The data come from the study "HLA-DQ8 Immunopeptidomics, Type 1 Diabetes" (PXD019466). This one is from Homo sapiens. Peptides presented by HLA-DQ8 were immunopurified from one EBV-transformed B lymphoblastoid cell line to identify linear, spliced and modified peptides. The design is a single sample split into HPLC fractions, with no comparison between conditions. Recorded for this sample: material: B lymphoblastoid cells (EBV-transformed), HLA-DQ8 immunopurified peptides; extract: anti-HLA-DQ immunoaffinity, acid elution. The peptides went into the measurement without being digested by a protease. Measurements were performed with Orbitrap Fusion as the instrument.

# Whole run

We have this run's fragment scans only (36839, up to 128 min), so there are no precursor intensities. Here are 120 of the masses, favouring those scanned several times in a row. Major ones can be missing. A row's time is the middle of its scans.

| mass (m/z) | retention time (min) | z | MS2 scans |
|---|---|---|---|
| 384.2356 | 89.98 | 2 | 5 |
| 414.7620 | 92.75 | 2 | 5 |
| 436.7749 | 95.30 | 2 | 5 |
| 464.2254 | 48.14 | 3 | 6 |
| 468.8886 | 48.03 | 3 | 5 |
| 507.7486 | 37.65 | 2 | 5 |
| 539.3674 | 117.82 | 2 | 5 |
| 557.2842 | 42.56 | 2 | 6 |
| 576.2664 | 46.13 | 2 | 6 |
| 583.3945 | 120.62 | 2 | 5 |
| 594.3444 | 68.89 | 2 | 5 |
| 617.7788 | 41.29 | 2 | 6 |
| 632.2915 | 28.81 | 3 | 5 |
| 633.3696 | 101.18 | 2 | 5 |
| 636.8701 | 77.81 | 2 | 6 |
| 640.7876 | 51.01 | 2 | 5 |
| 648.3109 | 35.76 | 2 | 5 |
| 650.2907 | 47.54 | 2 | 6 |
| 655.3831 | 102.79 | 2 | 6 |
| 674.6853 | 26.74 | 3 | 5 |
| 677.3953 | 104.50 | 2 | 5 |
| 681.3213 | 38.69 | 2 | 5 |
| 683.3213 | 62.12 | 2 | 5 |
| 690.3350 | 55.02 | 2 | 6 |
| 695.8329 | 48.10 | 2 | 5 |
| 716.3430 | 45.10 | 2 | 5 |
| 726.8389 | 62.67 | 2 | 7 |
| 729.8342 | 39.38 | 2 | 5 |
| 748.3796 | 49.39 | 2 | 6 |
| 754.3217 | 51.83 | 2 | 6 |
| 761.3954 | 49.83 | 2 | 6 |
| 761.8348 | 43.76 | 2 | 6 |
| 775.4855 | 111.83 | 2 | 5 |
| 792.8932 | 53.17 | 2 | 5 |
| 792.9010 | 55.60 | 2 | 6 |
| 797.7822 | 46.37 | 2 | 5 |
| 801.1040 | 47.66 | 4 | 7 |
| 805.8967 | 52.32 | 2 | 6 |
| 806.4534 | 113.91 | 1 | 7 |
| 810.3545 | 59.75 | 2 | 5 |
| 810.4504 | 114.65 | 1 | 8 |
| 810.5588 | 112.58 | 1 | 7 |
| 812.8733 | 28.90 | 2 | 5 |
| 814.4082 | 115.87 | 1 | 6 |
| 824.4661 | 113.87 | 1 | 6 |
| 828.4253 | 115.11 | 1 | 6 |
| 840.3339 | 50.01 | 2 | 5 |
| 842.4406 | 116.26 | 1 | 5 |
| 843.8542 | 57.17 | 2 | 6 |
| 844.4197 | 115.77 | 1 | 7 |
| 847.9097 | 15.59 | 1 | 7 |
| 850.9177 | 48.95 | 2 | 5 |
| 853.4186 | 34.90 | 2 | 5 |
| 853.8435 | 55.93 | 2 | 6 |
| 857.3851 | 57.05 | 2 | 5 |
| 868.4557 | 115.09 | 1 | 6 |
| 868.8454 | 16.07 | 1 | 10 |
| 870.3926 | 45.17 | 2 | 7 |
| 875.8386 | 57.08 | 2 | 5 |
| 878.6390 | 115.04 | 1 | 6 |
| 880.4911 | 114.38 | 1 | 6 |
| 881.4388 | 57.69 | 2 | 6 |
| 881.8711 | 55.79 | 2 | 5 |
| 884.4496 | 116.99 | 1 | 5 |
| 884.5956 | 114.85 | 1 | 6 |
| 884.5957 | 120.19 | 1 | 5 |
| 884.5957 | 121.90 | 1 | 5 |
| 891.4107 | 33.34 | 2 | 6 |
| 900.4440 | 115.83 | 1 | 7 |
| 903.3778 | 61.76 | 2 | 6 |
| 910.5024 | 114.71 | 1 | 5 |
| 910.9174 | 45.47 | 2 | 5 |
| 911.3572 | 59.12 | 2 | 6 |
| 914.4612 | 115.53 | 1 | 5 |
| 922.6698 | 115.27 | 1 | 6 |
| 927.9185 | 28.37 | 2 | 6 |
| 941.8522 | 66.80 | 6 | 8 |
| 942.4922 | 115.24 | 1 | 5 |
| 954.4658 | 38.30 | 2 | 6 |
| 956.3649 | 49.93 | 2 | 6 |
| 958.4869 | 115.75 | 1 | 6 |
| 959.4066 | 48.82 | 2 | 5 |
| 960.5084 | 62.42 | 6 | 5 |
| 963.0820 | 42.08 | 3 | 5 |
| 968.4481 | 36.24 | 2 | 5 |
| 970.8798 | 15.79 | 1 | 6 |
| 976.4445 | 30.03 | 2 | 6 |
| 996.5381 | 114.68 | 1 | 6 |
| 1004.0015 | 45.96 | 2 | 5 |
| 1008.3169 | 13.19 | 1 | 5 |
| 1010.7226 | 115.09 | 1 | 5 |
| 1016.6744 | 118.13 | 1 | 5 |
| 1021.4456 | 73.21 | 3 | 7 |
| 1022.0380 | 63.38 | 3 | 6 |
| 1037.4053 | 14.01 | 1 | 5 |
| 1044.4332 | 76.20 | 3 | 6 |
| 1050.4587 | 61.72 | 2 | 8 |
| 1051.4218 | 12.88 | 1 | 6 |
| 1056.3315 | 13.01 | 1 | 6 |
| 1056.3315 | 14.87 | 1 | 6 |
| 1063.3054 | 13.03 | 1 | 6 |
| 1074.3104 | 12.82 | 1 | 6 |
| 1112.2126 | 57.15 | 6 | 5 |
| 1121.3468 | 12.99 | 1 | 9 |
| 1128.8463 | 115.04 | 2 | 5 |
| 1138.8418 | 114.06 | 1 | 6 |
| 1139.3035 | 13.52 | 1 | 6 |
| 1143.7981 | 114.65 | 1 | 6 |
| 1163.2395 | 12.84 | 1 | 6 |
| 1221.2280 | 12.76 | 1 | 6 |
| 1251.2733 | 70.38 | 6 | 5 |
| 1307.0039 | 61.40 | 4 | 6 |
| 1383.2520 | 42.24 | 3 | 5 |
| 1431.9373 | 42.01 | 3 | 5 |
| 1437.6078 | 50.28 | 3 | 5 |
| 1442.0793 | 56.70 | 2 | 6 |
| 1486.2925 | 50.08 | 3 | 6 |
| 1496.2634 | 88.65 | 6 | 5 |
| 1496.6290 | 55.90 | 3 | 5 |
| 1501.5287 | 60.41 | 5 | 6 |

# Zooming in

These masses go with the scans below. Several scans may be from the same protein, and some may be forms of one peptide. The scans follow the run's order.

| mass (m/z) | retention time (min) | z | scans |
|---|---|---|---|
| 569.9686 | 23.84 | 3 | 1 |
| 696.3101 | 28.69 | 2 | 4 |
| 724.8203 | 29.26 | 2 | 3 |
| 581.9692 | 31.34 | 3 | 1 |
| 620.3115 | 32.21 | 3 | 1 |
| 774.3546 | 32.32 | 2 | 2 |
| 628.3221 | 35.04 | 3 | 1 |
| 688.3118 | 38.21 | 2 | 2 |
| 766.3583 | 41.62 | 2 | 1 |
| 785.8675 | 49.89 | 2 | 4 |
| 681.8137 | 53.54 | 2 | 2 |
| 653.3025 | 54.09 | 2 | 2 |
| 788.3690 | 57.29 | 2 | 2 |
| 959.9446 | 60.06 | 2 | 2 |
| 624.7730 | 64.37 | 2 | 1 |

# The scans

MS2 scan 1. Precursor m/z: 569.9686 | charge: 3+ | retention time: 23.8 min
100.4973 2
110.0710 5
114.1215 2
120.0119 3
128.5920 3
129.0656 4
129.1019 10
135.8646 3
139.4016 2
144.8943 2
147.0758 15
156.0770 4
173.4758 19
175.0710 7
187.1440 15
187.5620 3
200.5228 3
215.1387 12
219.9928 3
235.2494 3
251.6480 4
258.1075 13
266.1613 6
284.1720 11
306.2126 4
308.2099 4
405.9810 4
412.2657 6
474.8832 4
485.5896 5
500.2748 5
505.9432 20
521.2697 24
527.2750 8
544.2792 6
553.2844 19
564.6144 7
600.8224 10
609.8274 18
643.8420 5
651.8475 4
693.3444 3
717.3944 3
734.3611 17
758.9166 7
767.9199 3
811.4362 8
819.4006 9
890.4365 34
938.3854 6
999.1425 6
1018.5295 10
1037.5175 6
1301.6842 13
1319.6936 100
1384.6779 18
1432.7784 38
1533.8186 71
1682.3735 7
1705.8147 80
Candidate: SSTLTLSKADYEKHK, 99%
Assigned peaks:
284.1720: y2
412.2657: y3
819.4006: y6
890.4365: y7
1018.5295: y8
553.2844: y9²⁺
609.8274: y10²⁺
1319.6936: y11
1432.7784: y12
1533.8186: y13
175.0710: b2
129.1019: y1-H2O
266.1613: y2-H2O
544.2792: y9-H2O²⁺
600.8224: y10-H2O²⁺
1301.6842: y11-H2O
258.1075: b3-H2O
147.0758: a2
187.1440: internal TL-CO
215.1387: internal TL
110.0710: imm(H)

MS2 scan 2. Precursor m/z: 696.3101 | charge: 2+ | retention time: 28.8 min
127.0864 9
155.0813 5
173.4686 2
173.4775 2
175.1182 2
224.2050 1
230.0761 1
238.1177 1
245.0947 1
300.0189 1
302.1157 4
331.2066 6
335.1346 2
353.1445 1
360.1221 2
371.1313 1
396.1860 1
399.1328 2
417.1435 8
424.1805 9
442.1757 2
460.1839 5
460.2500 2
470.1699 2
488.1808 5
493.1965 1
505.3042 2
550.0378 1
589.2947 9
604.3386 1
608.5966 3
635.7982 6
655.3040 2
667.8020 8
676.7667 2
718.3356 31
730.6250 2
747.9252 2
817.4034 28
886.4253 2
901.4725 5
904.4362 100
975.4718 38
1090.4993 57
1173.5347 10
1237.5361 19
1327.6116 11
Candidate: GPM[+15.9949]DASVEEEGVR, 99%
Assigned peaks:
175.1182: y1
331.2066: y3
460.2500: y4
589.2947: y5
718.3356: y6
817.4034: y7
904.4362: y8
975.4718: y9
1090.4993: y10
1237.5361: y11
667.8020: y12²⁺
155.0813: b2
302.1157: b3
417.1435: b4
488.1808: b5
886.4253: y8-H2O
1173.5347: y11-CH4SO
635.7982: y12-CH4SO²⁺
238.1177: b3-CH4SO
353.1445: b4-CH4SO
399.1328: b4-H2O
424.1805: b5-CH4SO
470.1699: b5-H2O
127.0864: a2
460.1839: a5
245.0947: internal PM[+15.9949]
360.1221: internal PM[+15.9949]D

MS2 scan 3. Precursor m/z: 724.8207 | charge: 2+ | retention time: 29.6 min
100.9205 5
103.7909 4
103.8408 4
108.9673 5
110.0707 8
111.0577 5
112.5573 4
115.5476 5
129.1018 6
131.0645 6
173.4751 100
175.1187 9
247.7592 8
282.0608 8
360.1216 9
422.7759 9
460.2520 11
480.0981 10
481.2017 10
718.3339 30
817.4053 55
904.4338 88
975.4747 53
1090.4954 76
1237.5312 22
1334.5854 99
Compared with scan 2, this peptide measures about 57.02 Da heavier. Shared peaks include that scan's y1, y4, y6, y7, y8, y9, y10 and y11.
Candidate: GGPM[+15.9949]DASVEEEGVR, 99%
Assigned peaks:
175.1187: y1
460.2520: y4
718.3339: y6
817.4053: y7
904.4338: y8
975.4747: y9
1090.4954: y10
1237.5312: y11
1334.5854: y12
481.2017: b6-CH4SO
360.1216: internal PM[+15.9949]D

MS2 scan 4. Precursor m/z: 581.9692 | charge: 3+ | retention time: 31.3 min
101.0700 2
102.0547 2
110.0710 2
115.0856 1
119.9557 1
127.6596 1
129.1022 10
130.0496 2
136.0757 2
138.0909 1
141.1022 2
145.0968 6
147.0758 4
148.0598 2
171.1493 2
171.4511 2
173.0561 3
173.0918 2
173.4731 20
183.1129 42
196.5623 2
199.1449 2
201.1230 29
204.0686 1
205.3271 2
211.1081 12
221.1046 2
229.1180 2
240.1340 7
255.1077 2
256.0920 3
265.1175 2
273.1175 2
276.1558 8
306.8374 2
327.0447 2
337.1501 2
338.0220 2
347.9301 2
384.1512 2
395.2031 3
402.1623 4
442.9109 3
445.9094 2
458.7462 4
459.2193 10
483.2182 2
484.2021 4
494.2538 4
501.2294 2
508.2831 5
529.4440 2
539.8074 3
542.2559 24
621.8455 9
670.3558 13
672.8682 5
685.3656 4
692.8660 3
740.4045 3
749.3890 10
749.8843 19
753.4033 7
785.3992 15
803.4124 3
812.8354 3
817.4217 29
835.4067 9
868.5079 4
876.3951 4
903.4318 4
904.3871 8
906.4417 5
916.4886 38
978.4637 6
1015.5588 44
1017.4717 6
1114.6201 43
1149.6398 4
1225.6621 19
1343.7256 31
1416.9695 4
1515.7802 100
Candidate: EVGDTQVVVFKHEKE, 99%
Assigned peaks:
148.0598: y1
276.1558: y2
542.2559: y4
670.3558: y5
817.4217: y6
916.4886: y7
458.7462: y7²⁺
1015.5588: y8
508.2831: y8²⁺
1114.6201: y9
621.8455: y10²⁺
1343.7256: y11
1515.7802: y13
229.1180: b2
130.0496: y1-H2O
1225.6621: y10-NH3
749.3890: y13-H2O²⁺
749.8843: y13-NH3²⁺
211.1081: b2-H2O
484.2021: b5-H2O
102.0547: a1
201.1230: a2
171.1493: internal VV-CO
173.0561: internal GD
199.1449: internal VV
395.2031: internal KHE
402.1623: internal GDTQ
101.0700: imm(Q)
110.0710: imm(H)

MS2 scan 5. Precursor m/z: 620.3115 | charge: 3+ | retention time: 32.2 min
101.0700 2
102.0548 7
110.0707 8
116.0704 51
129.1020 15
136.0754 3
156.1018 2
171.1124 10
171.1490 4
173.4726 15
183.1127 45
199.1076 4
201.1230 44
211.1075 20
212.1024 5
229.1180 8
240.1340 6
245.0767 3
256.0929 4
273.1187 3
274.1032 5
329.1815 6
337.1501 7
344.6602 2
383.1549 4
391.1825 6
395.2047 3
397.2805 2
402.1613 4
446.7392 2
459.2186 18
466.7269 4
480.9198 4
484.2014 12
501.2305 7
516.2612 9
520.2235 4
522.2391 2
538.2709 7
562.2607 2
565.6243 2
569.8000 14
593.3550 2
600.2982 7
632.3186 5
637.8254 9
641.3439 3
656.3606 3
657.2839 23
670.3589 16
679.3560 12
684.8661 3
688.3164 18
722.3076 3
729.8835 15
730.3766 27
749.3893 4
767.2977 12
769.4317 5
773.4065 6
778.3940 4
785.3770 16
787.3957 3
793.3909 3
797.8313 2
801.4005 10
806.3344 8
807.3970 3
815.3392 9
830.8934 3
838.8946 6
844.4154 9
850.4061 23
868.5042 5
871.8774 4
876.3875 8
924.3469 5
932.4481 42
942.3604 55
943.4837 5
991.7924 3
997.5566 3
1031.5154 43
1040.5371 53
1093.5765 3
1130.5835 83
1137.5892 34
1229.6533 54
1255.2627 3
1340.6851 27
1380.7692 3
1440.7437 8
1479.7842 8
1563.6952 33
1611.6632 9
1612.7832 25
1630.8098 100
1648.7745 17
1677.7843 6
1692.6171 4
Compared with scan 4, this peptide measures about 115.03 Da heavier. The peaks in common include that scan's b2. Shifted by that mass: that scan's y2 to 391.1825 (y3 here), y4 to 657.2839 (y5 here), y5 to 785.3770 (y6 here), y6 to 932.4481 (y7 here), y7 to 1031.5154 (y8 here).
Candidate: EVGDTQVVVFKHEKED, 99%
Assigned peaks:
391.1825: y3
520.2235: y4
657.2839: y5
785.3770: y6
932.4481: y7
466.7269: y7²⁺
1031.5154: y8
516.2612: y8²⁺
1130.5835: y9
1229.6533: y10
679.3560: y11²⁺
729.8835: y12²⁺
787.3957: y13²⁺
1630.8098: y14
229.1180: b2
670.3589: b12²⁺
245.0767: y2-H2O
1340.6851: y11-NH3
1440.7437: y12-H2O
778.3940: y13-H2O²⁺
1612.7832: y14-H2O
807.3970: y14-NH3²⁺
211.1075: b2-H2O
383.1549: b4-H2O
484.2014: b5-H2O
102.0548: a1
201.1230: a2
256.0929: internal GDT-H2O
274.1032: internal GDT
329.1815: internal TQV
395.2047: internal KHE
402.1613: internal GDTQ
101.0700: imm(Q)
110.0707: imm(H)

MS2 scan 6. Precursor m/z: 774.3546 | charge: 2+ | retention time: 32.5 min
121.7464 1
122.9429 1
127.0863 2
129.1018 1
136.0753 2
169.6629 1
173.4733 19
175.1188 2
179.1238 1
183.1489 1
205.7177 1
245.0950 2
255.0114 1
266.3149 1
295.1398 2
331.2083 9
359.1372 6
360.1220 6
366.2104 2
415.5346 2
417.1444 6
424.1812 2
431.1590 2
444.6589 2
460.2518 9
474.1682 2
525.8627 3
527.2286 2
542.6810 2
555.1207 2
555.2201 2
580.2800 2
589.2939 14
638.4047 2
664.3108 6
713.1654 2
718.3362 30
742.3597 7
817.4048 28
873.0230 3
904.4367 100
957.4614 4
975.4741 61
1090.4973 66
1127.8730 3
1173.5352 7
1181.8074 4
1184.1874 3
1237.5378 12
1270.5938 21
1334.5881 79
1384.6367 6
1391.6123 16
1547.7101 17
Relative to scan 3, this peptide measures about 99.07 Da heavier. The peaks in common include that scan's y4, y6, y7, y8, y9, y10, y11 and y12.
Candidate: VGGPM[+15.9949]DASVEEEGVR, 99%
Assigned peaks:
175.1188: y1
331.2083: y3
460.2518: y4
589.2939: y5
718.3362: y6
817.4048: y7
904.4367: y8
975.4741: y9
1090.4973: y10
1237.5378: y11
1334.5881: y12
1391.6123: y13
957.4614: y9-H2O
1173.5352: y11-CH4SO
1270.5938: y12-CH4SO
1384.6367: y14-CH4SO
555.2201: b6-H2O
129.1018: a2
742.3597: p-CH4SO²⁺
1547.7101: p
245.0950: internal PM[+15.9949]
359.1372: internal GGPM[+15.9949]
360.1220: internal PM[+15.9949]D
417.1444: internal GPM[+15.9949]D
431.1590: internal PM[+15.9949]DA

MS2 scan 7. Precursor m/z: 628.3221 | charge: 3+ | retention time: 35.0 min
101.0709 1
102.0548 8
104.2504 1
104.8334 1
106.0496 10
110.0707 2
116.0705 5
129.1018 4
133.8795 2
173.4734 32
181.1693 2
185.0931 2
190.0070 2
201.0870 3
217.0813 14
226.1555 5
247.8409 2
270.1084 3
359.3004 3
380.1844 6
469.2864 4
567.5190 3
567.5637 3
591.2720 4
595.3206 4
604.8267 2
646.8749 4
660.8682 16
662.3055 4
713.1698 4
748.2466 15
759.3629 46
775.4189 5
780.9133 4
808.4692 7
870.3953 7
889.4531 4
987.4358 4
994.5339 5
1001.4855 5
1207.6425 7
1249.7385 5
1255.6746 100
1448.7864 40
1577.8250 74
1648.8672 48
Candidate: IDLEKERHVSIQEAES, 90%
Assigned peaks:
106.0496: y1
1207.6425: b10
660.8682: b11²⁺
1448.7864: b12
1577.8250: b13
1648.8672: b14
889.4531: b15²⁺
217.0813: y2-H2O
595.3206: b10-H2O²⁺
201.0870: internal EA
101.0709: imm(Q)
102.0548: imm(E)
110.0707: imm(H)

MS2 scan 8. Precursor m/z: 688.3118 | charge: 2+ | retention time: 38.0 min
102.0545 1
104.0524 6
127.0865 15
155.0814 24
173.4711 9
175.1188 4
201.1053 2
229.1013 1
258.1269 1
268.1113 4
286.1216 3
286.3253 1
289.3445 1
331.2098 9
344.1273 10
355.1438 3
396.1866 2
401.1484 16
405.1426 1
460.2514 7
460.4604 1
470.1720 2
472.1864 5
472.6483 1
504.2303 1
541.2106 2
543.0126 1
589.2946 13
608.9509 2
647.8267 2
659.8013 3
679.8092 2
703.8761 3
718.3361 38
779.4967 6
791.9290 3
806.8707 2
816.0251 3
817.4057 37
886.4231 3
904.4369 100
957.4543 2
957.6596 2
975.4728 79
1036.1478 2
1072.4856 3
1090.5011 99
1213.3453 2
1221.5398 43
Relative to scan 2, the neutral mass is about 16.00 Da lighter. Recurring here: scan 2's y3, y4, y5, y6, y7, y8, y9 and y10. Moved by the same mass, divided by the ion's charge: that scan's b3 to 286.1216, b4 to 401.1484, b5 to 472.1864, y11 to 1221.5398, y12²⁺ to 659.8013.
Candidate: GPMDASVEEEGVR, 99%
Assigned peaks:
175.1188: y1
331.2098: y3
460.2514: y4
589.2946: y5
718.3361: y6
817.4057: y7
904.4369: y8
975.4728: y9
1090.5011: y10
1221.5398: y11
659.8013: y12²⁺
155.0814: b2
286.1216: b3
401.1484: b4
472.1864: b5
886.4231: y8-H2O
957.4543: y9-H2O
1072.4856: y10-H2O
268.1113: b3-H2O
541.2106: b6-H2O
127.0865: a2
258.1269: a3
201.1053: internal PM-CO
229.1013: internal PM
344.1273: internal PMD
405.1426: internal MDAS
102.0545: imm(E)
104.0524: imm(M)

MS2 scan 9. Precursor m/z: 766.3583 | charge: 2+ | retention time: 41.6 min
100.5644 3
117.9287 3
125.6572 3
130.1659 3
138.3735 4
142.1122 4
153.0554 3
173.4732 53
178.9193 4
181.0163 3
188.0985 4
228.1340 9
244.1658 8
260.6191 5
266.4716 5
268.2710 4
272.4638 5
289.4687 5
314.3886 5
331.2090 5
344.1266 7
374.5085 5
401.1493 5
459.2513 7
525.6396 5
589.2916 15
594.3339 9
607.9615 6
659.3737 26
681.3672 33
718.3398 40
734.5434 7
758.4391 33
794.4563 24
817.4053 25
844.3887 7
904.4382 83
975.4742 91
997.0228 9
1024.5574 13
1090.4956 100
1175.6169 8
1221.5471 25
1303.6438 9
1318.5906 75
Compared with scan 6, this peptide measures about 15.99 Da lighter. Shared peaks include scan 6's y3, y5, y6, y7, y8, y9 and y10. Shifted by that mass: that scan's y11 to 1221.5471, y12 to 1318.5906.
Candidate: VGGPMDASVEEEGVR, 99%
Assigned peaks:
331.2090: y3
589.2916: y5
718.3398: y6
817.4053: y7
904.4382: y8
975.4742: y9
1090.4956: y10
1221.5471: y11
1318.5906: y12
344.1266: internal PMD
401.1493: internal GPMD

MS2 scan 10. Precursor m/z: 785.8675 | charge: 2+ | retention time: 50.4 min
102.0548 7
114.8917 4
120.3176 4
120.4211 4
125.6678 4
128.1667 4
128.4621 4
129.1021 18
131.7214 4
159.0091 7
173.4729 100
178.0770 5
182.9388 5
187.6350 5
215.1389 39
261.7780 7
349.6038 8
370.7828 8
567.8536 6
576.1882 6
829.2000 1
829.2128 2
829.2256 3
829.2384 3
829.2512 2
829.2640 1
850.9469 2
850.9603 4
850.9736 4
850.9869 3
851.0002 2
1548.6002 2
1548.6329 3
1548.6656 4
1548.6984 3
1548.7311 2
Candidate: no peptide assigned

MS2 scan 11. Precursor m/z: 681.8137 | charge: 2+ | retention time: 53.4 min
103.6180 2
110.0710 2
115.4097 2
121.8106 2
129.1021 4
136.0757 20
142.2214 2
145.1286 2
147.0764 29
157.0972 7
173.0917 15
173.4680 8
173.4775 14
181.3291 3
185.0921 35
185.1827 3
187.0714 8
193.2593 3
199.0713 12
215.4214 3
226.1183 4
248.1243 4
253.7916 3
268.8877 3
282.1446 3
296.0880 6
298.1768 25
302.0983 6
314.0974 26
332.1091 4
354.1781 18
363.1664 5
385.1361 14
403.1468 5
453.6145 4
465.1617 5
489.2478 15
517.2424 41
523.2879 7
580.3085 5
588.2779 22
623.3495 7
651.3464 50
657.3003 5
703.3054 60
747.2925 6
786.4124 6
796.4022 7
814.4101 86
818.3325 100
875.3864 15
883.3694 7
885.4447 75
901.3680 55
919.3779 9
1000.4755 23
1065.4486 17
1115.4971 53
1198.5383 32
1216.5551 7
Candidate: SPIPGAGAYADDTAG, 99%
Assigned peaks:
147.0764: y2
248.1243: y3
1065.4486: y12
185.0921: b2
298.1768: b3
523.2879: b6
580.3085: b7
651.3464: b8
814.4101: b9
885.4447: b10
1000.4755: b11
1115.4971: b12
1216.5551: b13
796.4022: b9-H2O
1198.5383: b13-H2O
157.0972: a2
623.3495: a8
786.4124: a9
173.0917: internal TA
187.0714: internal AD
226.1183: internal PGA
302.0983: internal ADD
314.0974: internal DDT-H2O
332.1091: internal DDT
354.1781: internal PGAGA
363.1664: internal AGAY
403.1468: internal ADDT
465.1617: internal YADD
517.2424: internal PGAGAY
136.0757: imm(Y)

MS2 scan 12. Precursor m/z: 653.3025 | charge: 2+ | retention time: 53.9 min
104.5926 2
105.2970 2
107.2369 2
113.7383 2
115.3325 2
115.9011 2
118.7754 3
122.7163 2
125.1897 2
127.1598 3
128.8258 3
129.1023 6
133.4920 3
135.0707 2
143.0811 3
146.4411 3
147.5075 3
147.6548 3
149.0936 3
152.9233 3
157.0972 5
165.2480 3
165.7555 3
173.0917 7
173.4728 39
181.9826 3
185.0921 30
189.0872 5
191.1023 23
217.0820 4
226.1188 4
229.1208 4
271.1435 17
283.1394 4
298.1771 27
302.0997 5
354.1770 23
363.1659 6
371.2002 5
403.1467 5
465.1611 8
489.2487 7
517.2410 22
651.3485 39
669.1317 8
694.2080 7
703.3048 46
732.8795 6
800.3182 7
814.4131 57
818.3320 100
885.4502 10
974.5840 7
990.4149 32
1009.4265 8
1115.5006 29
Relative to scan 11, the neutral mass is about 57.02 Da lighter. Recurring here: scan 11's b2, b3, b8, b9, b10 and b12. Shifted by that mass: scan 11's y3 to 191.1023 (y2 here).
Candidate: SPIPGAGAYADDTA, 90%
Assigned peaks:
191.1023: y2
185.0921: b2
298.1771: b3
651.3485: b8
814.4131: b9
885.4502: b10
1115.5006: b12
173.0917: y2-H2O
403.1467: y4-H2O
990.4149: y11-H2O
157.0972: a2
226.1188: internal PGA
283.1394: internal PGAG
302.0997: internal ADD
354.1770: internal PGAGA
363.1659: internal AGAY
465.1611: internal YADD
517.2410: internal PGAGAY

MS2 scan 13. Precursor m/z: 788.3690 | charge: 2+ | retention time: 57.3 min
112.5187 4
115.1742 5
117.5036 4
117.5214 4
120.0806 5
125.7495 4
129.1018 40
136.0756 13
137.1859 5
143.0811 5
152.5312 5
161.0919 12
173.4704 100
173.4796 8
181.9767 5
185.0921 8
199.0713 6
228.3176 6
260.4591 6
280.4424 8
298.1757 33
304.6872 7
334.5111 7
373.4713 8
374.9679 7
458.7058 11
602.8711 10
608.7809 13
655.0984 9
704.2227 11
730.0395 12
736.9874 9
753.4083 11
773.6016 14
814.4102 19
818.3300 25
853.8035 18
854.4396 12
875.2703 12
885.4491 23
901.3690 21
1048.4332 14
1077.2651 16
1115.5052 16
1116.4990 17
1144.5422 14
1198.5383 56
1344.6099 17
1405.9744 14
Compared with scan 11, the neutral mass is about 213.11 Da heavier. The peaks in common include that scan's b2, b3, b9, b10 and b12.
Candidate: SPIPGAGAYADDTAGAAA, 90%
Assigned peaks:
161.0919: y2
185.0921: b2
298.1757: b3
814.4102: b9
885.4491: b10
1115.5052: b12
1344.6099: b15
143.0811: y2-H2O
1198.5383: b13-H2O
136.0756: imm(Y)
1116.4990: b12+i

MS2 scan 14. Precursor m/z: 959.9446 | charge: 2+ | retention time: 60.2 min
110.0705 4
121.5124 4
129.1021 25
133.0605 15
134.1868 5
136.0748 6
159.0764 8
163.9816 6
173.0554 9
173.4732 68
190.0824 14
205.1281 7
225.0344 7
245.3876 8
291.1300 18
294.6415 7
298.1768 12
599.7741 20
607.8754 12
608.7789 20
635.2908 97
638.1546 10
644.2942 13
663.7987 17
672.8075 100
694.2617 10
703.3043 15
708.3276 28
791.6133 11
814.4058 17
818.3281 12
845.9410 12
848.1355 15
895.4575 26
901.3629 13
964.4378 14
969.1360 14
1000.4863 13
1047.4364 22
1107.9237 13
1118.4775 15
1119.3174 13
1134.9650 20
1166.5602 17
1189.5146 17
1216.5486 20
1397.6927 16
Relative to scan 11, the neutral mass is about 556.26 Da heavier. The peaks in common include scan 11's b3, b9 and b13.
Candidate: SPIPGAGAYADDTAGAAAATGN, 90%
Assigned peaks:
133.0605: y1
190.0824: y2
291.1300: y3
298.1768: b3
814.4058: b9
1216.5486: b13
173.0554: y2-NH3
136.0748: imm(Y)

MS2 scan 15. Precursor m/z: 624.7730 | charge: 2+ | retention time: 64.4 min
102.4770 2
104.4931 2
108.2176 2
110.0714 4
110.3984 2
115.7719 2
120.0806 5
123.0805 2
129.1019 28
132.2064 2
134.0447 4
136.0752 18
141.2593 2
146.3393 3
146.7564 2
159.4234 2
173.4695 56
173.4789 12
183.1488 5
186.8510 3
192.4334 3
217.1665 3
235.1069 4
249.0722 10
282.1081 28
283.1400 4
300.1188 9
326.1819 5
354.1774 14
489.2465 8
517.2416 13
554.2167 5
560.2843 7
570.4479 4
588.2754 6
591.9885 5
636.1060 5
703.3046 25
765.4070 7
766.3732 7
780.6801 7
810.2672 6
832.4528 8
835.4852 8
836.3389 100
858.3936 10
Candidate: DSPIPGAGAYADD, 99%
Assigned peaks:
134.0447: y1
249.0722: y2
836.3389: y9
300.1188: b3
766.3732: b9
282.1081: b3-H2O
283.1400: internal PGAG
354.1774: internal PGAGA
517.2416: internal PGAGAY
136.0752: imm(Y)

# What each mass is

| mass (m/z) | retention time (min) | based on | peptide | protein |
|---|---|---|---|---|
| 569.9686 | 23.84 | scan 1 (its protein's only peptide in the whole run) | SSTLTLSKADYEKHK | IGKC (or a close relative) (rests on one peptide) |
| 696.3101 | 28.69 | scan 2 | GPM[+15.9949]DASVEEEGVR | CST3 |
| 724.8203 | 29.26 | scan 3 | GGPM[+15.9949]DASVEEEGVR | CST3 |
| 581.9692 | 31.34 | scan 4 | EVGDTQVVVFKHEKE | CCT8 |
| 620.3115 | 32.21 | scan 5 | EVGDTQVVVFKHEKED | CCT8 |
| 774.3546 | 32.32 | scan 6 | VGGPM[+15.9949]DASVEEEGVR | CST3 |
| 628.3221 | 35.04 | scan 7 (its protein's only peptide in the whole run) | IDLEKERHVSIQEAES | RAB21 (rests on one peptide) |
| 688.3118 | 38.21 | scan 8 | GPMDASVEEEGVR | CST3 |
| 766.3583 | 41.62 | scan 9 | VGGPMDASVEEEGVR | CST3 |
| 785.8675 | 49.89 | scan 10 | not assigned | - |
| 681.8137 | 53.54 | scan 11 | SPIPGAGAYADDTAG | AGA |
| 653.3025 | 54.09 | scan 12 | SPIPGAGAYADDTA | AGA |
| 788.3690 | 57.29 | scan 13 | SPIPGAGAYADDTAGAAA | AGA |
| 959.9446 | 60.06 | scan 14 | SPIPGAGAYADDTAGAAAATGN | AGA |
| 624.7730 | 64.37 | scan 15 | DSPIPGAGAYADD | AGA |

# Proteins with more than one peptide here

- Scans 2, 3, 6, 8 and 9: 3 peptides of Cystatin-C (CST3, P01034). These scans cover residues 36-50 of its 146 residues.
- Scans 4 and 5: 2 peptides of T-complex protein 1 subunit theta (CCT8, P50990). These scans cover residues 354-369 of its 548 residues.
- Scans 11, 12, 13, 14 and 15: 5 peptides of N(4)-(beta-N-acetylglucosaminyl)-L-asparaginase (AGA, P20933). These scans cover residues 237-259 of its 346 residues.